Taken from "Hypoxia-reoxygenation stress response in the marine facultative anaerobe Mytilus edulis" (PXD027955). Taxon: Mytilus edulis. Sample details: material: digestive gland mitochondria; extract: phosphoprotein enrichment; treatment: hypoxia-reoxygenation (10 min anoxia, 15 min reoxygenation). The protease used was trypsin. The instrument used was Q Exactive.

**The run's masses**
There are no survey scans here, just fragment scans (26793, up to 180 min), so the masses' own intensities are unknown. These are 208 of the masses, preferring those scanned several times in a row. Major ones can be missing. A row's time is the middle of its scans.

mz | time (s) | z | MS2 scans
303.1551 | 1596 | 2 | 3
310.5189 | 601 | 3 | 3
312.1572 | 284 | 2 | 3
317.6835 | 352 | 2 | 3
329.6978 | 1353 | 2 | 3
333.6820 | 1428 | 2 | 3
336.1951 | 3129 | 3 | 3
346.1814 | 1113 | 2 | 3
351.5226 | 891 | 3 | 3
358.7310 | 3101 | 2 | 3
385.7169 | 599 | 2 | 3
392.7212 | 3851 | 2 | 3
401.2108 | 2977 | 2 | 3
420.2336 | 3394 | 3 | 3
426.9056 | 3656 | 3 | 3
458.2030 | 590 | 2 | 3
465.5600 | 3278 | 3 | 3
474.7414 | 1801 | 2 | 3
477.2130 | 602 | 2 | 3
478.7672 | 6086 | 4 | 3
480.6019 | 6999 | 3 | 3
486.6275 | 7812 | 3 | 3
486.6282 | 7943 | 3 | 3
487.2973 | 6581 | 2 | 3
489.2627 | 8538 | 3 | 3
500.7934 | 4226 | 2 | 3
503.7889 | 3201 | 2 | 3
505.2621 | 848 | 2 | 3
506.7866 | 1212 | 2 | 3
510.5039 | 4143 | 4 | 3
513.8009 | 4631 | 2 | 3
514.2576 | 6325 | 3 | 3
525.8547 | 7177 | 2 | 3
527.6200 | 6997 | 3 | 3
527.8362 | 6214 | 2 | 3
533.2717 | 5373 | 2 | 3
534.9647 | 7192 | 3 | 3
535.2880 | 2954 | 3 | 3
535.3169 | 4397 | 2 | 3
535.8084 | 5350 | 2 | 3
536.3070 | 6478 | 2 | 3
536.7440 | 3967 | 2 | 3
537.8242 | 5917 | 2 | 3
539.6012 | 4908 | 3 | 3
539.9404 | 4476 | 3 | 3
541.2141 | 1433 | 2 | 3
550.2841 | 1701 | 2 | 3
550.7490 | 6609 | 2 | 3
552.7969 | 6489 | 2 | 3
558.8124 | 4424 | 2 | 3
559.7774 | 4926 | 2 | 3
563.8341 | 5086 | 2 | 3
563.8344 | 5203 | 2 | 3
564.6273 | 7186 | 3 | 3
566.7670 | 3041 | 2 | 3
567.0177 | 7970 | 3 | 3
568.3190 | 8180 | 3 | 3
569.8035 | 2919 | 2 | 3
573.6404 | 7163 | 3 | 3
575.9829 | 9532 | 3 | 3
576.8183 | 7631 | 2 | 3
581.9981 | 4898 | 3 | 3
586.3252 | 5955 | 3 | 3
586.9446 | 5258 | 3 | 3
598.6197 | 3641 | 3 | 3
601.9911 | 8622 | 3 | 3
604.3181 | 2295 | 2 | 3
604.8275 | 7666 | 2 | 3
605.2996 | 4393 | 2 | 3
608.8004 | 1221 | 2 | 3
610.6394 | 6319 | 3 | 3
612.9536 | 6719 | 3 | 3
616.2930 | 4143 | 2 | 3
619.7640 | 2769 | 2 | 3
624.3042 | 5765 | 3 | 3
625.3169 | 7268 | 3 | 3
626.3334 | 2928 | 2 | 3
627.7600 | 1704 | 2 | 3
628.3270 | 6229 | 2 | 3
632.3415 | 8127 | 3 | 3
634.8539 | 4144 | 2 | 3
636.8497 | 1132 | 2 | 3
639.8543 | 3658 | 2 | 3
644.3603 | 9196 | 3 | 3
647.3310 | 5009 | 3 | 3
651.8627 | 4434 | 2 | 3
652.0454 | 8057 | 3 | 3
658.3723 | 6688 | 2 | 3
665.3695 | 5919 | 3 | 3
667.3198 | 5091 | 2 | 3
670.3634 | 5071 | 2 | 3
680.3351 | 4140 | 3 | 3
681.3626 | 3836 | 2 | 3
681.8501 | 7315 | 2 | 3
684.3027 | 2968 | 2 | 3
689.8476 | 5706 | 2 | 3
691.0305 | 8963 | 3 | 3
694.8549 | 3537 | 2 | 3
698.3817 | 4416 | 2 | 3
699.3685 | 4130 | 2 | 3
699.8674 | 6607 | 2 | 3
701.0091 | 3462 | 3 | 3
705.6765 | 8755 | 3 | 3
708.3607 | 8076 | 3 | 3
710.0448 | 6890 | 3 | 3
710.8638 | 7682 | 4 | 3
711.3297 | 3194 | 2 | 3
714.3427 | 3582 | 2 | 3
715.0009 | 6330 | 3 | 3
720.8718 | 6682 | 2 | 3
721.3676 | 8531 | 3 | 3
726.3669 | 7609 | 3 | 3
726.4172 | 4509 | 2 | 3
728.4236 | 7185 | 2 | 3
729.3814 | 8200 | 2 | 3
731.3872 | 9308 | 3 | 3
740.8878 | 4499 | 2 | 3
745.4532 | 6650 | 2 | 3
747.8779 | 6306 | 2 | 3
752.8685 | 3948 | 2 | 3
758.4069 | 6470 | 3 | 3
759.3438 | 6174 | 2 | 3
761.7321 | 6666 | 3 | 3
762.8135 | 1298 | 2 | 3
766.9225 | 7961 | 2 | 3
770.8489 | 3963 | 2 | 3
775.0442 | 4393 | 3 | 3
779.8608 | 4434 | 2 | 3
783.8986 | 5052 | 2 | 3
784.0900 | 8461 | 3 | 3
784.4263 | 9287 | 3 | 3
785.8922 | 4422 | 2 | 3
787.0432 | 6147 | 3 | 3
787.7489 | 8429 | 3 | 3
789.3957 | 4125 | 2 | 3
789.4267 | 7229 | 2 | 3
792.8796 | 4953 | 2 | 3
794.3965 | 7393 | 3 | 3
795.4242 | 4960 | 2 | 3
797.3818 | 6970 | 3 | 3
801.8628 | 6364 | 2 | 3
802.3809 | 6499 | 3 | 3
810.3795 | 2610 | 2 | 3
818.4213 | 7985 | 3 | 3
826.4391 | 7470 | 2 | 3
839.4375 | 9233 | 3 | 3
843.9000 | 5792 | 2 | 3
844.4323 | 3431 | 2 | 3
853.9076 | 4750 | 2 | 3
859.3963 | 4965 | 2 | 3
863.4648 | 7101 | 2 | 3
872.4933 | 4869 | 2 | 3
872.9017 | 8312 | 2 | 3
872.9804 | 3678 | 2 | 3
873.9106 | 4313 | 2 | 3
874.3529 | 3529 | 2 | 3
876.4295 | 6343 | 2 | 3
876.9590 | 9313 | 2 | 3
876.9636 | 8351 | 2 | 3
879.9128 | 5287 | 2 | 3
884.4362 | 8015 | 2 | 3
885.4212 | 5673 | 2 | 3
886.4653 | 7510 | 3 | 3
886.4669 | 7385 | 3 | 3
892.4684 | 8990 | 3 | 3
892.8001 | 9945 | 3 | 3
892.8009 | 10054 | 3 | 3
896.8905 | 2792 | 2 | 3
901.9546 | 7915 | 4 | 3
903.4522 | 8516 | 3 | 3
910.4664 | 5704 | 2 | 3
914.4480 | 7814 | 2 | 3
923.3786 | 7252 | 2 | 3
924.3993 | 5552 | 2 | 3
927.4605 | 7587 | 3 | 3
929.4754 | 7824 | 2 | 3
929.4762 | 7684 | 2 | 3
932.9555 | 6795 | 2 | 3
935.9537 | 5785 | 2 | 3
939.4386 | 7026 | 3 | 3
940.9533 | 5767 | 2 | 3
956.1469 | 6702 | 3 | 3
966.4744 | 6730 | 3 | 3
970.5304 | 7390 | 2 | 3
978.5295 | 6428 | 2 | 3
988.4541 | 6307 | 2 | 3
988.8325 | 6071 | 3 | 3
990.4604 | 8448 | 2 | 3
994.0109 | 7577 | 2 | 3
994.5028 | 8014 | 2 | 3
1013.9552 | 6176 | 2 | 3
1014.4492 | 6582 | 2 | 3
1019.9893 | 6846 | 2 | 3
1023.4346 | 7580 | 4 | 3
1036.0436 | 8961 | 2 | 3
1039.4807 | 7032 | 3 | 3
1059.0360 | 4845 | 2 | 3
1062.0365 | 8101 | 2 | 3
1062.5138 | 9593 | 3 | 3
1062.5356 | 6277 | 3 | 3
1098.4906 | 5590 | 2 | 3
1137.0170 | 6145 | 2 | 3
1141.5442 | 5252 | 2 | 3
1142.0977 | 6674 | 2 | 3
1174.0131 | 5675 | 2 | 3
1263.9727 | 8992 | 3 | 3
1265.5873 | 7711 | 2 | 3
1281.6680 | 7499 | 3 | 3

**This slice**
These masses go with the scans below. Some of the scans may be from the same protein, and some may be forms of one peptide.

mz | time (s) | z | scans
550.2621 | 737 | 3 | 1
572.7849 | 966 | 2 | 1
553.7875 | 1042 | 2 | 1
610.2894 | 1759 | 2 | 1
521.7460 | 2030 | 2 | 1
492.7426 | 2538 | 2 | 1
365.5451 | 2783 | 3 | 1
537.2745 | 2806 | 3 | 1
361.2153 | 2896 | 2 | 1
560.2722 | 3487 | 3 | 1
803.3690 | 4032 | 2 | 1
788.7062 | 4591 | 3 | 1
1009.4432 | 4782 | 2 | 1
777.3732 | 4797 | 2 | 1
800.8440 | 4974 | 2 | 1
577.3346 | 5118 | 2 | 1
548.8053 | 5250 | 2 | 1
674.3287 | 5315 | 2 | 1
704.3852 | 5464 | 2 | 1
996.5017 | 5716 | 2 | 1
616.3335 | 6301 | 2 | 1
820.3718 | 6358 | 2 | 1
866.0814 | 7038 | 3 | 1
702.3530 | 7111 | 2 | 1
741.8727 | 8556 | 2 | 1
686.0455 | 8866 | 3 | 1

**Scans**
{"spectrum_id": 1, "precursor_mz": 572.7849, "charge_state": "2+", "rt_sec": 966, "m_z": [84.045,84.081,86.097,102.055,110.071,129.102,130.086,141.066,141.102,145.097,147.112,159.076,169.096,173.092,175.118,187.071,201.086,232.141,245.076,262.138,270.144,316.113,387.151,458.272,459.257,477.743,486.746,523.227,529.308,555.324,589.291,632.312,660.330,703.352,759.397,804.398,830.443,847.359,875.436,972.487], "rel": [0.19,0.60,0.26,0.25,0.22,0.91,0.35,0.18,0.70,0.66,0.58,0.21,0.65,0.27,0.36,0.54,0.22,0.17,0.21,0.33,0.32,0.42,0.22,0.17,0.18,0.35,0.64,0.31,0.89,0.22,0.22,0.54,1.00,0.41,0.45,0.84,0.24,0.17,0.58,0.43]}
Possible identities:
* TAPATAGFGHSK | 90%
Protein: Tyrosine-protein kinase (MEDL_55838, A0A8S3UN54)
Peak labels: 84.081 -> immonium K-NH3, 110.071 -> immonium H, 129.102 -> y1-H2O, 130.086 -> y1-NH3, 145.097 -> a2, 147.112 -> y1, 173.092 -> b2, 270.144 -> b3, 477.743 -> y10-H2O++, 486.746 -> y10++, 632.312 -> y6, 703.352 -> y7, 804.398 -> y8, 875.436 -> y9, 972.487 -> y10

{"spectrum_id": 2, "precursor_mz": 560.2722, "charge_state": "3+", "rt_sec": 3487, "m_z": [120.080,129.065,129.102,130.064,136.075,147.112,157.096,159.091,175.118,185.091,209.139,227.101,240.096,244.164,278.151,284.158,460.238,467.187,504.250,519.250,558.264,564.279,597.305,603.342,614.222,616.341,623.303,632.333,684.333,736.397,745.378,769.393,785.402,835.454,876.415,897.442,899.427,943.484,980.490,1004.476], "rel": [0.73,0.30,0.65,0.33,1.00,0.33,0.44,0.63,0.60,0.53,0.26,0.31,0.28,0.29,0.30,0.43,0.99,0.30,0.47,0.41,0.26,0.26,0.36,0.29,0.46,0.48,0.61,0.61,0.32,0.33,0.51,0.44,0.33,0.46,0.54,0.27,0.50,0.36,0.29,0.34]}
Possible identities:
* TGTNLFM[+15.9949]QHLESQR picked at isotope +1 | 90%
Protein: Uncharacterized protein (MEDL_24036, A0A8S3RNQ2)
Peak labels: 120.080 -> immonium F, 175.118 -> y1, 519.250 -> y4, 632.333 -> y5, 769.393 -> y6, 897.442 -> y7, 980.490 -> y8-CH4SO

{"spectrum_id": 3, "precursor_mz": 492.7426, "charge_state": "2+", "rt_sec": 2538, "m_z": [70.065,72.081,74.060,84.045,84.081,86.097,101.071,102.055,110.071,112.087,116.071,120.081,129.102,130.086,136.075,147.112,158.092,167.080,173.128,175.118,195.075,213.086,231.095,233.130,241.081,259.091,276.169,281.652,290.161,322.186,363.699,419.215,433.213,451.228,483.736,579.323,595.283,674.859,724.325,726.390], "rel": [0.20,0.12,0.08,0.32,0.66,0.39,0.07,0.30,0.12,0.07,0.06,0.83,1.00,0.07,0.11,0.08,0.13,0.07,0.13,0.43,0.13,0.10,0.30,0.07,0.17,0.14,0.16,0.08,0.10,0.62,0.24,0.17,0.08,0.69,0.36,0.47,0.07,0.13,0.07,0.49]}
Possible identities:
* EEFKEFR | 99%
Protein: Phosphodiesterase (MEDL_35762, A0A8S3SNM4)
Peak labels: 84.045 -> immonium E-H2O, 84.081 -> immonium K-NH3, 102.055 -> a1, 112.087 -> immonium R-NH3, 120.081 -> immonium F, 158.092 -> y1-NH3, 175.118 -> y1, 231.095 -> a2, 241.081 -> b2-H2O, 259.091 -> b2, 276.169 -> int(FK), 281.652 -> y4-NH3++, 322.186 -> y2, 363.699 -> y5++, 419.215 -> y6-H2O++, 433.213 -> y3-H2O, 451.228 -> y3, 483.736 -> precursor-H2O++, 579.323 -> y4, 726.390 -> y5

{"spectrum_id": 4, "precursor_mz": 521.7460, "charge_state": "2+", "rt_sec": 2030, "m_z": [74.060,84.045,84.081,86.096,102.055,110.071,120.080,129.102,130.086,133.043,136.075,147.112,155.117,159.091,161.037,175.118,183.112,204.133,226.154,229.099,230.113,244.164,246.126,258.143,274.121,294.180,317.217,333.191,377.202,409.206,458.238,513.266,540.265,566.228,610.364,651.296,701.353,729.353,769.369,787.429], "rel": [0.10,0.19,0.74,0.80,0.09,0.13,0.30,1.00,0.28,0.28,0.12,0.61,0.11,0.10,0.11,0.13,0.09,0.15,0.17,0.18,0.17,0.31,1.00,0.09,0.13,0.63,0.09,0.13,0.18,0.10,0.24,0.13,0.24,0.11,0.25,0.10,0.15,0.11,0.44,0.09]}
Possible identities:
* C[+57.0215]LTQYTEK | 99%
Protein: E1.1.1.40 (MEDL_27421, A0A8S3S2Q4)
Peak labels: 74.060 -> immonium T, 84.045 -> immonium E-H2O, 84.081 -> immonium K-NH3, 86.096 -> immonium L/I, 102.055 -> immonium E, 129.102 -> y1-H2O, 130.086 -> y1-NH3, 133.043 -> a1, 136.075 -> immonium Y, 147.112 -> y1, 230.113 -> int(TQ), 246.126 -> a2, 258.143 -> y2-H2O, 274.121 -> b2, 377.202 -> y3, 540.265 -> y4, 651.296 -> y5-NH3, 769.369 -> y6

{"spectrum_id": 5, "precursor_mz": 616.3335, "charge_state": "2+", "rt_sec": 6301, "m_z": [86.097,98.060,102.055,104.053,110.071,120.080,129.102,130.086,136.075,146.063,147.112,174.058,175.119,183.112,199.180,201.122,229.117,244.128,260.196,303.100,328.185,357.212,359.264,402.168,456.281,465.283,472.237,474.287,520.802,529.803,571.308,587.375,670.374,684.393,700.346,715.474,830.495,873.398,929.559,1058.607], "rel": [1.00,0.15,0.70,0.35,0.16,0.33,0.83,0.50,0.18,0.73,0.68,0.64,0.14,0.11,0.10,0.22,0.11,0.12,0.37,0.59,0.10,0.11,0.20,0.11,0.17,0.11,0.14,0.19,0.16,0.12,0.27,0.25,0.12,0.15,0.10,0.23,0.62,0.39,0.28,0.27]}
Possible identities:
* [+42.0106]-MEVDKLDVLK | 99%
Protein: Uncharacterized protein (MEDL_9307, A0A8S3QBP9)
Peak labels: 86.097 -> immonium L/I, 102.055 -> immonium E, 104.053 -> immonium M, 129.102 -> y1-H2O, 130.086 -> y1-NH3, 146.063 -> a1, 147.112 -> y1, 174.058 -> b1, 201.122 -> int(EV-CO), 229.117 -> int(EV), 244.128 -> int(DK), 260.196 -> y2, 303.100 -> b2, 328.185 -> int(LDV), 357.212 -> int(DKL), 359.264 -> y3, 402.168 -> b3, 456.281 -> y4-H2O, 465.283 -> y8++, 472.237 -> int(EVDK), 474.287 -> y4, 520.802 -> y9-H2O++, 529.803 -> y9++, 587.375 -> y5, 715.474 -> y6, 830.495 -> y7, 873.398 -> b7, 929.559 -> y8, 1058.607 -> y9

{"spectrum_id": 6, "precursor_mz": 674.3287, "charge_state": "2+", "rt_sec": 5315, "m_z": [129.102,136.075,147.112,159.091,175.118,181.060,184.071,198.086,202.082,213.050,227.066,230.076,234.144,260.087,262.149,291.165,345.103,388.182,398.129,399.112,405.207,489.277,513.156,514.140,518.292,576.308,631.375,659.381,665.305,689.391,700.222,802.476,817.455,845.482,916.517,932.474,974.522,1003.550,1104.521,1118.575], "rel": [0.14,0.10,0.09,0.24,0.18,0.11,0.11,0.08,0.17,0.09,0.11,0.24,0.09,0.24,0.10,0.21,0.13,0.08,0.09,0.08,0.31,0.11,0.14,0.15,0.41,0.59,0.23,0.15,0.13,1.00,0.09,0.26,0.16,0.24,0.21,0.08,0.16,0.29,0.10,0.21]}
Possible identities:
* NDDSNILSNLSR | 99%
Protein: Phosphodiesterase (MEDL_35762, A0A8S3SNM4)
Peak labels: 175.118 -> y1, 202.082 -> a2, 213.050 -> b2-NH3, 230.076 -> b2, 262.149 -> y2, 345.103 -> b3, 489.277 -> y4, 576.308 -> y5, 689.391 -> y6, 802.476 -> y7, 916.517 -> y8, 1003.550 -> y9, 1118.575 -> y10

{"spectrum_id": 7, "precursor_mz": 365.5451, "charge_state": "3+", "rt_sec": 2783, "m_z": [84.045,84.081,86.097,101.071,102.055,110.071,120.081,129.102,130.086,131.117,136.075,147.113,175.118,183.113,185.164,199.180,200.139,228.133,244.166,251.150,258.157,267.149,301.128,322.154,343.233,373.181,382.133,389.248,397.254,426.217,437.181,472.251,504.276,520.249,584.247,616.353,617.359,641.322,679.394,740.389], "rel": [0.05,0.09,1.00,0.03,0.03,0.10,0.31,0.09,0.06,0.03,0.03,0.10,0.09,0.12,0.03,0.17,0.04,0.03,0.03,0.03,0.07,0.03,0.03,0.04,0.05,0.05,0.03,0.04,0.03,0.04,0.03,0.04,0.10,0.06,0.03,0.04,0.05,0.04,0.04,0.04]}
Possible identities:
* LIQVEDHIK | 65%
Protein: SLC12A2 (MEDL_36964, A0A8S3T3U2), if the peptide is right
Peak labels: 84.045 -> immonium E-H2O, 84.081 -> immonium K-NH3, 86.097 -> immonium L/I, 101.071 -> immonium Q, 102.055 -> immonium E, 110.071 -> immonium H, 129.102 -> y1-H2O, 130.086 -> y1-NH3, 147.113 -> y1, 199.180 -> a2, 200.139 -> int(QV-CO), 228.133 -> int(QV), 251.150 -> int(HI), 382.133 -> int(EDH), 397.254 -> y3, 426.217 -> y7-NH3++, 641.322 -> y5, 740.389 -> y6

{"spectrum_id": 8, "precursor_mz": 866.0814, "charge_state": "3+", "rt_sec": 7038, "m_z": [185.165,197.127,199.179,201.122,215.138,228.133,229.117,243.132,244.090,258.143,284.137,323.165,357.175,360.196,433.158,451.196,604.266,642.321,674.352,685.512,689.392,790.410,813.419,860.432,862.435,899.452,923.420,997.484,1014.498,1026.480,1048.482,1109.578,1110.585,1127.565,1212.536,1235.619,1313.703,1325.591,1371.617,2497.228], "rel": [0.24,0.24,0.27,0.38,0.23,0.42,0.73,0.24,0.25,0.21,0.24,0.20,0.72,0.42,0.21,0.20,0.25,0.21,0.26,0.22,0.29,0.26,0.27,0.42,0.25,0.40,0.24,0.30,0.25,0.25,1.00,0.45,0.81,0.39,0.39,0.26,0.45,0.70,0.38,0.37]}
Possible identities: not identified

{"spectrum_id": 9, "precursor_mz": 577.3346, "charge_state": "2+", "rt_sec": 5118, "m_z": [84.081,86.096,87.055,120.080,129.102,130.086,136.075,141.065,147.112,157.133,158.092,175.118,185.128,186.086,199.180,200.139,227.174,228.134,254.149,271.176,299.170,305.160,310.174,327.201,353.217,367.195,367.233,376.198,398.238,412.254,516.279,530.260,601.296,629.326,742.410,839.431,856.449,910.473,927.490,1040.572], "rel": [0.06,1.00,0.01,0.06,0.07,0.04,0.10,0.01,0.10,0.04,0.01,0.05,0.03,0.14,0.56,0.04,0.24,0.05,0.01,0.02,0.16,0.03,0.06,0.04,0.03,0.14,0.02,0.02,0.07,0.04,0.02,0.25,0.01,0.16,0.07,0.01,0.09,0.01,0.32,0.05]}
Possible identities:
* LLANIVYGYK | 99%
Protein: Proteasome subunit beta (MEDL_25257, A0A8S3RX24)
Peak labels: 84.081 -> immonium K-NH3, 86.096 -> immonium L/I, 87.055 -> immonium N, 129.102 -> y1-H2O, 130.086 -> y1-NH3, 136.075 -> immonium Y, 147.112 -> y1, 157.133 -> int(LA-CO), 158.092 -> int(AN-CO), 185.128 -> int(LA), 186.086 -> int(AN), 199.180 -> a2, 200.139 -> int(NI-CO), 227.174 -> b2, 228.134 -> int(NI), 299.170 -> int(LAN), 310.174 -> y2, 327.201 -> int(NIV), 367.195 -> y3, 398.238 -> int(ANIV), 412.254 -> b4, 530.260 -> y4, 629.326 -> y5, 742.410 -> y6, 839.431 -> y7-NH3, 856.449 -> y7, 927.490 -> y8, 1040.572 -> y9

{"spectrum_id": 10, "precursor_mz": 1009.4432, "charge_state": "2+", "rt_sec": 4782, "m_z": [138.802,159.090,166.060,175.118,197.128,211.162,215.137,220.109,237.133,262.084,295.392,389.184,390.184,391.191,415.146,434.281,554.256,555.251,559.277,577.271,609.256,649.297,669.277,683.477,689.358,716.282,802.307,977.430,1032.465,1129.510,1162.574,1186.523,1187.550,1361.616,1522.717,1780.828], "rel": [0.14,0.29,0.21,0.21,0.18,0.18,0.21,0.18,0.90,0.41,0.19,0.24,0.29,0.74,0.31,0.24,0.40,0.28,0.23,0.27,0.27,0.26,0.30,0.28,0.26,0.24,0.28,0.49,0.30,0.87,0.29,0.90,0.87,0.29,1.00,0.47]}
Possible identities:
* LEPSDDSSGPSYIDYSER picked at isotope +1 | 90%
Protein: SNX27 (MEDL_30530, A0A8S3S6W6)
Peak labels: 175.118 -> y1, 215.137 -> a2, 391.191 -> y3, 415.146 -> int(PSDD), 554.256 -> y4, 669.277 -> y5, 1032.465 -> y8, 1129.510 -> y9, 1186.523 -> y10

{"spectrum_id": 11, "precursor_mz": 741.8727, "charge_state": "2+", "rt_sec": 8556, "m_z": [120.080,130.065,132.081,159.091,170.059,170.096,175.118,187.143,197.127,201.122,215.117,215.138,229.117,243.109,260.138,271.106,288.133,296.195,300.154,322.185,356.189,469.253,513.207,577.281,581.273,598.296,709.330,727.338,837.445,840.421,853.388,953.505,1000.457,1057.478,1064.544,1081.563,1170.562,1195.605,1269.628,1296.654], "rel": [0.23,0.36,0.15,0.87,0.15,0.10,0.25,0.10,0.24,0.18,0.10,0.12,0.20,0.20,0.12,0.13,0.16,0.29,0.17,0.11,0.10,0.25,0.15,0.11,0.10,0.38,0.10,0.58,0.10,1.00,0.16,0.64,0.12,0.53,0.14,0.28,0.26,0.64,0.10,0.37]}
Possible identities:
* WTNQLLEEFFR | 99%
Protein: Phosphodiesterase (MEDL_35762, A0A8S3SNM4)
Peak labels: 120.080 -> immonium F, 159.091 -> immonium W, 175.118 -> y1, 243.109 -> int(NQ), 260.138 -> a2, 288.133 -> b2, 322.185 -> y2, 356.189 -> int(NQL), 469.253 -> y3, 513.207 -> b4-NH3, 581.273 -> y4-NH3, 598.296 -> y4, 709.330 -> y5-H2O, 727.338 -> y5, 840.421 -> y6, 953.505 -> y7, 1064.544 -> y8-NH3, 1081.563 -> y8, 1195.605 -> y9, 1296.654 -> y10

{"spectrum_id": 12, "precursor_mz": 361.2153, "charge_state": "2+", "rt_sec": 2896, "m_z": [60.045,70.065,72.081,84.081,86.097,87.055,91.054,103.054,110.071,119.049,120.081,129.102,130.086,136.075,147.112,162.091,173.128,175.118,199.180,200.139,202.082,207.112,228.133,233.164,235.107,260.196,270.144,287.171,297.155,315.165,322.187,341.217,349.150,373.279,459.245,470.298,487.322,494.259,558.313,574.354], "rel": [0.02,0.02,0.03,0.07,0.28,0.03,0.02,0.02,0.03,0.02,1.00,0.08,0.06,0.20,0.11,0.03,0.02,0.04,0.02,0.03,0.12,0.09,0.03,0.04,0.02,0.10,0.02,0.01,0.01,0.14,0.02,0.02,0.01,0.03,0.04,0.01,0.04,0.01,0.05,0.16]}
Possible identities:
* GTVGFLK | 20%
* GLGSIFK | 10%
More than one peptide fits the precursor and some of the fragments.
Protein: Uncharacterized protein (MEDL_64288, A0A8S3V5Z1), if the peptide is right
Peak labels, taking the likeliest candidate: 72.081 -> immonium V, 84.081 -> immonium K-NH3, 86.097 -> immonium L/I, 120.081 -> immonium F, 129.102 -> y1-H2O, 130.086 -> y1-NH3, 147.112 -> y1, 260.196 -> y2, 287.171 -> a4, 297.155 -> b4-H2O, 315.165 -> b4

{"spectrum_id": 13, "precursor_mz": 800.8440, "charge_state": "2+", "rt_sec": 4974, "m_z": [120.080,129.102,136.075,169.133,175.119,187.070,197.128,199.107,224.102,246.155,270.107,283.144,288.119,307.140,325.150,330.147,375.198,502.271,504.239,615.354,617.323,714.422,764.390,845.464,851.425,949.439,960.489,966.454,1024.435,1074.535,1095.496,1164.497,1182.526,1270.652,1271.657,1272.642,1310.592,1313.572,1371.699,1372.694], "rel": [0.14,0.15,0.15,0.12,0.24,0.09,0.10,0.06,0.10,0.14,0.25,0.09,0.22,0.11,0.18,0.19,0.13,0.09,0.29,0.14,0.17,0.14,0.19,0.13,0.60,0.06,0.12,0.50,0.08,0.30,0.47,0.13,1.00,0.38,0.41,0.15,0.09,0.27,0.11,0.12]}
Possible identities:
* EGTMSEDSFIEEAR | 99%
Protein: Tyrosine-protein kinase (MEDL_55838, A0A8S3UN54)
Peak labels: 120.080 -> immonium F, 175.119 -> y1, 187.070 -> b2, 246.155 -> y2, 270.107 -> b3-H2O, 288.119 -> b3, 375.198 -> y3, 504.239 -> y4, 617.323 -> y5, 764.390 -> y6, 851.425 -> y7, 966.454 -> y8, 1095.496 -> y9, 1182.526 -> y10, 1313.572 -> y11

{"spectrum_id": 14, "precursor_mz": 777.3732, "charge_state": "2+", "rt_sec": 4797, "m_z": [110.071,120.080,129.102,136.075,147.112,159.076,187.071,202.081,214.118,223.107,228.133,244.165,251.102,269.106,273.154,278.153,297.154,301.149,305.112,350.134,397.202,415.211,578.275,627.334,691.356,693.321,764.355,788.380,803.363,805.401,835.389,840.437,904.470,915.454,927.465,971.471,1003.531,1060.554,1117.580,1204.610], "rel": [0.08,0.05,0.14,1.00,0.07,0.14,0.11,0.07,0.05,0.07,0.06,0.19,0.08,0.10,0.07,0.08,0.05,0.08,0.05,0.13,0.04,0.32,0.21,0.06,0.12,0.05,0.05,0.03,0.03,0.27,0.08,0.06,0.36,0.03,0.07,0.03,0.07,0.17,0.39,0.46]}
Possible identities:
* DAYSGGVVNLYHMK | 99%
Protein: Proteasome subunit beta (MEDL_25257, A0A8S3RX24)
Peak labels: 110.071 -> immonium H, 129.102 -> y1-H2O, 136.075 -> immonium Y, 147.112 -> y1, 159.076 -> a2, 187.071 -> b2, 202.081 -> int(SGG), 214.118 -> int(VN), 223.107 -> int(YS-CO), 228.133 -> int(NL), 251.102 -> int(YS), 269.106 -> int(HM), 278.153 -> y2, 301.149 -> int(SGGV), 350.134 -> b3, 397.202 -> y3-H2O, 415.211 -> y3, 578.275 -> y4, 691.356 -> y5, 788.380 -> y6-NH3, 805.401 -> y6, 904.470 -> y7, 1003.531 -> y8, 1060.554 -> y9, 1117.580 -> y10, 1204.610 -> y11

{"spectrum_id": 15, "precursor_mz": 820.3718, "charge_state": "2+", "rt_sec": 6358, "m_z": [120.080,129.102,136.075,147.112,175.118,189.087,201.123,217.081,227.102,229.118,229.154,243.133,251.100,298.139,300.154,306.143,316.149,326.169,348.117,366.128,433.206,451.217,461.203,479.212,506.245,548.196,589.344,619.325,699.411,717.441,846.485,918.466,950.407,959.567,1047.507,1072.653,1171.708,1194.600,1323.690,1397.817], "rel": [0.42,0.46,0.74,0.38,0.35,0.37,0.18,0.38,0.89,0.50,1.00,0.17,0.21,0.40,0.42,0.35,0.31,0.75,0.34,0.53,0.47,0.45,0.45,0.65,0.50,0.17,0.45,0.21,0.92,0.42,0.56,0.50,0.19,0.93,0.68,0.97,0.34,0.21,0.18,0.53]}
Possible identities:
* SEN[+0.9840]NFEDALIEETK | 50%
* SENN[+0.9840]FEDALIEETK | 35%
Protein: Tumor protein D54 (MEDL_47213, A0A8S3TTF4)
Peak labels, taking the likeliest candidate: 120.080 -> immonium F, 129.102 -> y1-H2O, 147.112 -> y1, 189.087 -> a2, 217.081 -> b2, 506.245 -> y4, 619.325 -> y5, 918.466 -> y8, 1047.507 -> y9, 1194.600 -> y10

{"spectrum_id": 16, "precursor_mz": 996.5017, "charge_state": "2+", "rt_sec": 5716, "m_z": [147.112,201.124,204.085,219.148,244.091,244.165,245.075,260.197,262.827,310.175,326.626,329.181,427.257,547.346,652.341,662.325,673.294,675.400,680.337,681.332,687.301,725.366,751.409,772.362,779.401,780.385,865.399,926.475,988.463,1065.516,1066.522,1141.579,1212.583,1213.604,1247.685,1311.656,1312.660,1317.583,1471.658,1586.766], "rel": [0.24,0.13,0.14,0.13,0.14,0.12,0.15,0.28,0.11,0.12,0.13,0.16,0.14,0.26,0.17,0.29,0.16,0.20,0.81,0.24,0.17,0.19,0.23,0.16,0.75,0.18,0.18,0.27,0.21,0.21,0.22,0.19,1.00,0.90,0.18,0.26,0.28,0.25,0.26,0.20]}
Possible identities: unassigned

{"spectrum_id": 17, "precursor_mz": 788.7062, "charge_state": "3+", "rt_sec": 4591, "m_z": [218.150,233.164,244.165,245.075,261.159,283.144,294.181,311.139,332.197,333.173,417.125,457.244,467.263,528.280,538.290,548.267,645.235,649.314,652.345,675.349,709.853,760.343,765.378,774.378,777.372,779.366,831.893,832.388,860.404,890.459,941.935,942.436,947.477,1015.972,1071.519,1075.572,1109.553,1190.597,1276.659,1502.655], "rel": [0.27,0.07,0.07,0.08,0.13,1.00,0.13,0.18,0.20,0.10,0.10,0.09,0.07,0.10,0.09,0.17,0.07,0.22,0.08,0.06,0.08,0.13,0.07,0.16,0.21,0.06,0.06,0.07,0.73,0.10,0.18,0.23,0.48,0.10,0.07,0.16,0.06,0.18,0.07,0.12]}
Possible identities: unknown

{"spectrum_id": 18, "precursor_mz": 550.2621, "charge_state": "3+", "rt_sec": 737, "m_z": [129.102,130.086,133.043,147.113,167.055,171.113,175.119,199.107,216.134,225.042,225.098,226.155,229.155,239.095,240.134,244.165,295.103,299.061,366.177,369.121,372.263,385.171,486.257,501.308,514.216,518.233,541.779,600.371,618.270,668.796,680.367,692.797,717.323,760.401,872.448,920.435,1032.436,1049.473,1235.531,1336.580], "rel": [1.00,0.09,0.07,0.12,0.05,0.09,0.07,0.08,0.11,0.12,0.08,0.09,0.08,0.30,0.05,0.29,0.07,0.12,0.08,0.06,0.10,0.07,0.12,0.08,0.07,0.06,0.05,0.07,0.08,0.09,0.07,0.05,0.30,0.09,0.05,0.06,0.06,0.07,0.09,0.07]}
Possible identities:
* SKPTGEEC[+57.0215]C[+57.0215]VEKPK | 99%
Protein: THD domain-containing protein (MEDL_16828, A0A8S3QZT2)
Peak labels: 129.102 -> y1-H2O, 130.086 -> y1-NH3, 133.043 -> immonium C(cam), 147.113 -> y1, 199.107 -> b2-NH3, 216.134 -> b2, 226.155 -> y2-H2O, 244.165 -> y2, 372.263 -> y3, 385.171 -> int(PTGE), 501.308 -> y4, 514.216 -> int(PTGEE), 600.371 -> y5, 618.270 -> y10++, 668.796 -> y11++, 717.323 -> y12++, 760.401 -> y6, 920.435 -> y7, 1049.473 -> y8, 1235.531 -> y10, 1336.580 -> y11

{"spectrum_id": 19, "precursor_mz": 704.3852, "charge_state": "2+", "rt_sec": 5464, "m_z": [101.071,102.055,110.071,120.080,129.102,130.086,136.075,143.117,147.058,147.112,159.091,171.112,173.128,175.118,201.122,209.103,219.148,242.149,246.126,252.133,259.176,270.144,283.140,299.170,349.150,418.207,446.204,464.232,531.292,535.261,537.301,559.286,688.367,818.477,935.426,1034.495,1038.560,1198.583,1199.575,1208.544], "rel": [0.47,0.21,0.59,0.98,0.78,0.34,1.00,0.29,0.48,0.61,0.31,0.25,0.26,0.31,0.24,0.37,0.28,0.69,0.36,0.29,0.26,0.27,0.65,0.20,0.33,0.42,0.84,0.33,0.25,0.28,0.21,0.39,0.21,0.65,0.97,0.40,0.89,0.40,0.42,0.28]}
Possible identities:
* AGLQGYIPANYIK | 90%
Protein: Tyrosine-protein kinase (MEDL_55838, A0A8S3UN54)
Peak labels: 101.071 -> a2, 129.102 -> y1-H2O, 130.086 -> y1-NH3, 136.075 -> immonium Y, 147.112 -> y1, 242.149 -> b3, 283.140 -> int(PAN), 299.170 -> int(GLQ), 349.150 -> int(QGY), 446.204 -> int(PANY), 537.301 -> y4, 559.286 -> int(PANYI), 688.367 -> y6-NH3, 818.477 -> y7, 1038.560 -> y9

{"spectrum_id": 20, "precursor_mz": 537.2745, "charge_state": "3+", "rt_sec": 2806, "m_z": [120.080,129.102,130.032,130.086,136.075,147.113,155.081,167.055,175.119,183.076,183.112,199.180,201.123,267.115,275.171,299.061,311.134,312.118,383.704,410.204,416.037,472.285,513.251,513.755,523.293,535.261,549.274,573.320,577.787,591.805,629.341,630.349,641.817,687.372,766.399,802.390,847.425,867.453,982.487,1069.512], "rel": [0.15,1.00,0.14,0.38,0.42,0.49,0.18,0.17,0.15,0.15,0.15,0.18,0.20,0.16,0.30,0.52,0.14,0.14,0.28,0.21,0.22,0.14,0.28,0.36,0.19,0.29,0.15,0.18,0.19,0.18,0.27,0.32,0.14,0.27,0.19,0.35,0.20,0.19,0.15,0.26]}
Possible identities:
* QAEVLSDSQDKYVK | 90%
Protein: TRAPPC12 (MEDL_40663, A0A8S3TB58)
Peak labels: 129.102 -> y1-H2O, 130.086 -> y1-NH3, 136.075 -> immonium Y, 147.113 -> y1, 183.076 -> b2-NH3, 311.134 -> b3-H2O, 312.118 -> b3-NH3, 410.204 -> b4-H2O, 523.293 -> b5-H2O, 535.261 -> y9++, 591.805 -> y10++, 867.453 -> y7, 982.487 -> y8, 1069.512 -> y9

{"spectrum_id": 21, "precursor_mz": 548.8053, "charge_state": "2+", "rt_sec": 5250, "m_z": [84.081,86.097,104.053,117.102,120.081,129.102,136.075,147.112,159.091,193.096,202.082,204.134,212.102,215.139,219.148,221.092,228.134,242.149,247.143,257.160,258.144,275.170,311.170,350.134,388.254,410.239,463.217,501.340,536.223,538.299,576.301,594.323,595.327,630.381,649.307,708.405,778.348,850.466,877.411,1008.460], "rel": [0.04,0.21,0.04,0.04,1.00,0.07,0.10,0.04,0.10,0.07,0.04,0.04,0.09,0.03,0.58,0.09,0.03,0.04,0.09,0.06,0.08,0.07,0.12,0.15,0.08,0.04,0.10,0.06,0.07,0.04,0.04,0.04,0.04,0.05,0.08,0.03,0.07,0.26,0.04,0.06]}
Possible identities:
* FVGYELLQK | 99%
Protein: Phosphodiesterase (MEDL_35762, A0A8S3SNM4)
Peak labels: 84.081 -> immonium K-NH3, 86.097 -> immonium L/I, 120.081 -> immonium F, 129.102 -> y1-H2O, 136.075 -> immonium Y, 147.112 -> y1, 193.096 -> int(GY-CO), 219.148 -> a2, 221.092 -> int(GY), 242.149 -> int(LQ), 247.143 -> b2, 257.160 -> y2-H2O, 258.144 -> y2-NH3, 275.170 -> y2, 350.134 -> int(GYE), 388.254 -> y3, 463.217 -> int(GYEL), 501.340 -> y4, 630.381 -> y5, 850.466 -> y7
Looks chimeric with: VQPNVVMVELC[+57.0215]NSR (3+, m/z 548.95): 228.134 -> b2, 536.223 -> y4, 538.299 -> b5, 649.307 -> y5, 778.348 -> y6, 877.411 -> y7, 1008.460 -> y8

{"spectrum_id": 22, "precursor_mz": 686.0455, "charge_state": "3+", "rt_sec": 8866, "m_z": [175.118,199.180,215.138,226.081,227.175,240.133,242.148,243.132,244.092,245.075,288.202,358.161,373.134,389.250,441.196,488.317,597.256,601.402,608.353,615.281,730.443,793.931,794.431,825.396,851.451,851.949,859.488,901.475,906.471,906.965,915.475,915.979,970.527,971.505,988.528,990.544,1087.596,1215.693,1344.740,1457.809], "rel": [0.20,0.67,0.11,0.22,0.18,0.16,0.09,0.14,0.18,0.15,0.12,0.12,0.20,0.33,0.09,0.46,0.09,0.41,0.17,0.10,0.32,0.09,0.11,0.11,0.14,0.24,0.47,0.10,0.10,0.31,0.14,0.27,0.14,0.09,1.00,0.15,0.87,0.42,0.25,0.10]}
Possible identities:
* LLQDELEKVEEEIVTLR | 99%
Protein: Tumor protein D54 (MEDL_47213, A0A8S3TTF4)
Peak labels: 175.118 -> y1, 199.180 -> a2, 215.138 -> int(TL), 227.175 -> b2, 242.148 -> int(LQ), 243.132 -> int(EL), 244.092 -> int(QD), 245.075 -> int(DE), 288.202 -> y2, 358.161 -> int(DEL), 373.134 -> int(QDE), 389.250 -> y3, 488.317 -> y4, 601.402 -> y5, 608.353 -> y10++, 730.443 -> y6, 793.931 -> y13++, 794.431 -> y13++ M+1, 851.451 -> y14++, 851.949 -> y14++ M+1, 859.488 -> y7, 906.471 -> y15-H2O++, 906.965 -> y15-NH3++, 915.475 -> y15++, 915.979 -> y15++ M+1, 970.527 -> y8-H2O, 971.505 -> y8-NH3, 988.528 -> y8, 1087.596 -> y9, 1215.693 -> y10, 1344.740 -> y11, 1457.809 -> y12

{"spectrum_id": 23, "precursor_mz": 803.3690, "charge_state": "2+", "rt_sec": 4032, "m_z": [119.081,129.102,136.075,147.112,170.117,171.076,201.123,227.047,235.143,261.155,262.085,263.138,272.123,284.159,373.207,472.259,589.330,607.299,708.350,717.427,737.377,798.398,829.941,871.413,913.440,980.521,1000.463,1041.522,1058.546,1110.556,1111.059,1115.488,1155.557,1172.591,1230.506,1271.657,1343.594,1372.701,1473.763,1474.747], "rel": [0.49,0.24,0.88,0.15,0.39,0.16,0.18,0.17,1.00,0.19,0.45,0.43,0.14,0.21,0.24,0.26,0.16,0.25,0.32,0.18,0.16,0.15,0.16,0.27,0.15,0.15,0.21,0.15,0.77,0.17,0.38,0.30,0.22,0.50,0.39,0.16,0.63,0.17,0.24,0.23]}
Possible identities:
* YVLDDEYTSSQGTK | 99%
Protein: Tyrosine-protein kinase (MEDL_55838, A0A8S3UN54)
Peak labels: 129.102 -> y1-H2O, 136.075 -> immonium Y, 147.112 -> y1, 235.143 -> a2, 263.138 -> b2, 607.299 -> y6, 708.350 -> y7, 871.413 -> y8, 1000.463 -> y9, 1115.488 -> y10, 1230.506 -> y11, 1343.594 -> y12

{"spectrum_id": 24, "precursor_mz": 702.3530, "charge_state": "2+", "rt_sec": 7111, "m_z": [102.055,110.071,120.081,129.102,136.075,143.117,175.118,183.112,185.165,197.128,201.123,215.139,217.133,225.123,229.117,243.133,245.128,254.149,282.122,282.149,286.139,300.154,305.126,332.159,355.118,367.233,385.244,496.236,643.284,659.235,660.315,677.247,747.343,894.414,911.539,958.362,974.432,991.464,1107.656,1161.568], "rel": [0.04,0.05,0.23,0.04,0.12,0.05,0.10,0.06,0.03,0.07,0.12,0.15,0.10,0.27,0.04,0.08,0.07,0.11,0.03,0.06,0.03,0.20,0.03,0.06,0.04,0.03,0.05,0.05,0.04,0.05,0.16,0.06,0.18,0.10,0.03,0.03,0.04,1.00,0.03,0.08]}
Possible identities:
* ELGLPFSPLC[+57.0215]DR | 99%
Protein: Phosphodiesterase (MEDL_35762, A0A8S3SNM4)
Peak labels: 102.055 -> a1, 120.081 -> immonium F, 175.118 -> y1, 215.139 -> a2, 217.133 -> int(PF-CO), 225.123 -> b2-H2O, 243.133 -> b2, 245.128 -> int(PF), 300.154 -> b3, 332.159 -> int(PFS), 496.236 -> y8++, 643.284 -> y5-NH3, 660.315 -> y5, 747.343 -> y6, 894.414 -> y7, 974.432 -> y8-NH3, 991.464 -> y8, 1161.568 -> y10

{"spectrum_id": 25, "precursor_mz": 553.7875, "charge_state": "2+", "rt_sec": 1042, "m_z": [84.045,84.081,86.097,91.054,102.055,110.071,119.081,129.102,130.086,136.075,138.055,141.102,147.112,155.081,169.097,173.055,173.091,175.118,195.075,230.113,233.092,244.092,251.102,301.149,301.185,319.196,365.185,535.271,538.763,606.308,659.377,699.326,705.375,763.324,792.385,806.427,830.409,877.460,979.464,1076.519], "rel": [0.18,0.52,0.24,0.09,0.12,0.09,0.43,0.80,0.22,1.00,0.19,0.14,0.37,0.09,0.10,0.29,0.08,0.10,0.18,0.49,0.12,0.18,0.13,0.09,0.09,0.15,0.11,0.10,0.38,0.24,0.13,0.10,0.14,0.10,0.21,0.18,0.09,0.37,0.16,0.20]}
Possible identities:
* TQATVATDATK | 99%
Protein: PSMD1 (MEDL_53871, A0A8S3UG90)
Peak labels: 84.045 -> immonium Q-NH3, 84.081 -> immonium K-NH3, 129.102 -> y1-H2O, 130.086 -> y1-NH3, 147.112 -> y1, 230.113 -> b2, 301.149 -> b3, 301.185 -> y3-H2O, 319.196 -> y3, 535.271 -> y5, 606.308 -> y6, 705.375 -> y7, 806.427 -> y8, 877.460 -> y9

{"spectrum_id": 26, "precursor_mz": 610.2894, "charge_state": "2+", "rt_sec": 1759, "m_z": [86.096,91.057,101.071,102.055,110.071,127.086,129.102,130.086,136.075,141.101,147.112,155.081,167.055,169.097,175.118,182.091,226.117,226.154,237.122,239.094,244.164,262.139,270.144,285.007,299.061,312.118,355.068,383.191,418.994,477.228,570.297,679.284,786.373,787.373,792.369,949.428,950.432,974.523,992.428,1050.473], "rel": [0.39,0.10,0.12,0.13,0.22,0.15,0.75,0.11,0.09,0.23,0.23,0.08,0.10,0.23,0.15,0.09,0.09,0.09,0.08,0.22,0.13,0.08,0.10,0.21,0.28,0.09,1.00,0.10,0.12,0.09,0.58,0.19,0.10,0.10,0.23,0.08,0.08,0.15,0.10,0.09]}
Possible identities:
* QAEVLSDSQDK | 90%
Protein: TRAPPC12 (MEDL_40663, A0A8S3TB58)
Peak labels: 86.096 -> immonium L/I, 101.071 -> a1, 102.055 -> immonium E, 129.102 -> y1-H2O, 130.086 -> y1-NH3, 147.112 -> y1, 182.091 -> b2-H2O, 262.139 -> y2, 312.118 -> b3-NH3, 477.228 -> y4, 679.284 -> y6, 792.369 -> y7

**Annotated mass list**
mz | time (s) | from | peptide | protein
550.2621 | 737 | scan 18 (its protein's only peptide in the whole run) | SKPTGEEC[+57.0215]C[+57.0215]VEKPK | THD domain-containing protein (A0A8S3QZT2) (rests on one peptide)
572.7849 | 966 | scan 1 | TAPATAGFGHSK | Tyrosine-protein kinase (A0A8S3UN54)
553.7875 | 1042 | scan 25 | TQATVATDATK | PSMD1 (A0A8S3UG90)
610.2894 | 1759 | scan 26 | QAEVLSDSQDK | TRAPPC12 (A0A8S3TB58)
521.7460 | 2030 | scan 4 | C[+57.0215]LTQYTEK | E1.1.1.40 (A0A8S3S2Q4)
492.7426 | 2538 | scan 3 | EEFKEFR | Phosphodiesterase (A0A8S3SNM4)
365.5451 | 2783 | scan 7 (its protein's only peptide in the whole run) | LIQVEDHIK (uncertain) | SLC12A2 (A0A8S3T3U2), if the peptide is right (rests on one peptide)
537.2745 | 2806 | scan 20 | QAEVLSDSQDKYVK | TRAPPC12 (A0A8S3TB58)
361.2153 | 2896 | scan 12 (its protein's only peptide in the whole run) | GTVGFLK (only a guess) | Uncharacterized protein (A0A8S3V5Z1), if the peptide is right (rests on one peptide)
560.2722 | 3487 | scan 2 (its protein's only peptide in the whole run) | TGTNLFM[+15.9949]QHLESQR picked at isotope +1 | Uncharacterized protein (A0A8S3RNQ2) (rests on one peptide)
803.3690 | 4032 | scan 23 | YVLDDEYTSSQGTK | Tyrosine-protein kinase (A0A8S3UN54)
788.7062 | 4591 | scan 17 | not assigned | -
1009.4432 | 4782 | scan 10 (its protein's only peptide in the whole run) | LEPSDDSSGPSYIDYSER picked at isotope +1 | SNX27 (A0A8S3S6W6) (rests on one peptide)
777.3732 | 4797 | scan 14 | DAYSGGVVNLYHMK | Proteasome subunit beta (A0A8S3RX24)
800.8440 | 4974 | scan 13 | EGTMSEDSFIEEAR | Tyrosine-protein kinase (A0A8S3UN54)
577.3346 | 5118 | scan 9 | LLANIVYGYK | Proteasome subunit beta (A0A8S3RX24)
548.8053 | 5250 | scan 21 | FVGYELLQK | Phosphodiesterase (A0A8S3SNM4)
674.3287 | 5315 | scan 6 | NDDSNILSNLSR | Phosphodiesterase (A0A8S3SNM4)
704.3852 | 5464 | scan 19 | AGLQGYIPANYIK | Tyrosine-protein kinase (A0A8S3UN54)
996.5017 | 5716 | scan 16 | not assigned | -
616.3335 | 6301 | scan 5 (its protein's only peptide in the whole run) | [+42.0106]-MEVDKLDVLK | Uncharacterized protein (A0A8S3QBP9) (rests on one peptide)
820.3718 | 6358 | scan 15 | SEN[+0.9840]NFEDALIEETK (uncertain) | Tumor protein D54 (A0A8S3TTF4)
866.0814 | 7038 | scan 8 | not assigned | -
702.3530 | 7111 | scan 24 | ELGLPFSPLC[+57.0215]DR | Phosphodiesterase (A0A8S3SNM4)
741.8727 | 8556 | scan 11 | WTNQLLEEFFR | Phosphodiesterase (A0A8S3SNM4)
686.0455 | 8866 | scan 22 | LLQDELEKVEEEIVTLR | Tumor protein D54 (A0A8S3TTF4)

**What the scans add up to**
- Scans 1, 13, 19 and 23: 4 peptides of Tyrosine-protein kinase (MEDL_55838, A0A8S3UN54). These scans cover residues 335-347, 457-468, 507-520 and 607-620 of its 729 residues.
- Scans 3, 6, 11, 21 and 24: 5 peptides of Phosphodiesterase (MEDL_35762, A0A8S3SNM4). These scans cover residues 232-240, 356-374, 434-444 and 451-462 of its 619 residues.
- Scans 9 and 14: 2 peptides of Proteasome subunit beta (MEDL_25257, A0A8S3RX24). These scans cover residues 150-159 and 235-248 of its 275 residues.
- Scans 15 and 22: 2 peptides of Tumor protein D54 (MEDL_47213, A0A8S3TTF4). These scans cover residues 54-70 and 193-206 of its 224 residues.
- Scans 20 and 26: 2 peptides of TRAPPC12 (MEDL_40663, A0A8S3TB58). These scans cover residues 687-700 of its 816 residues.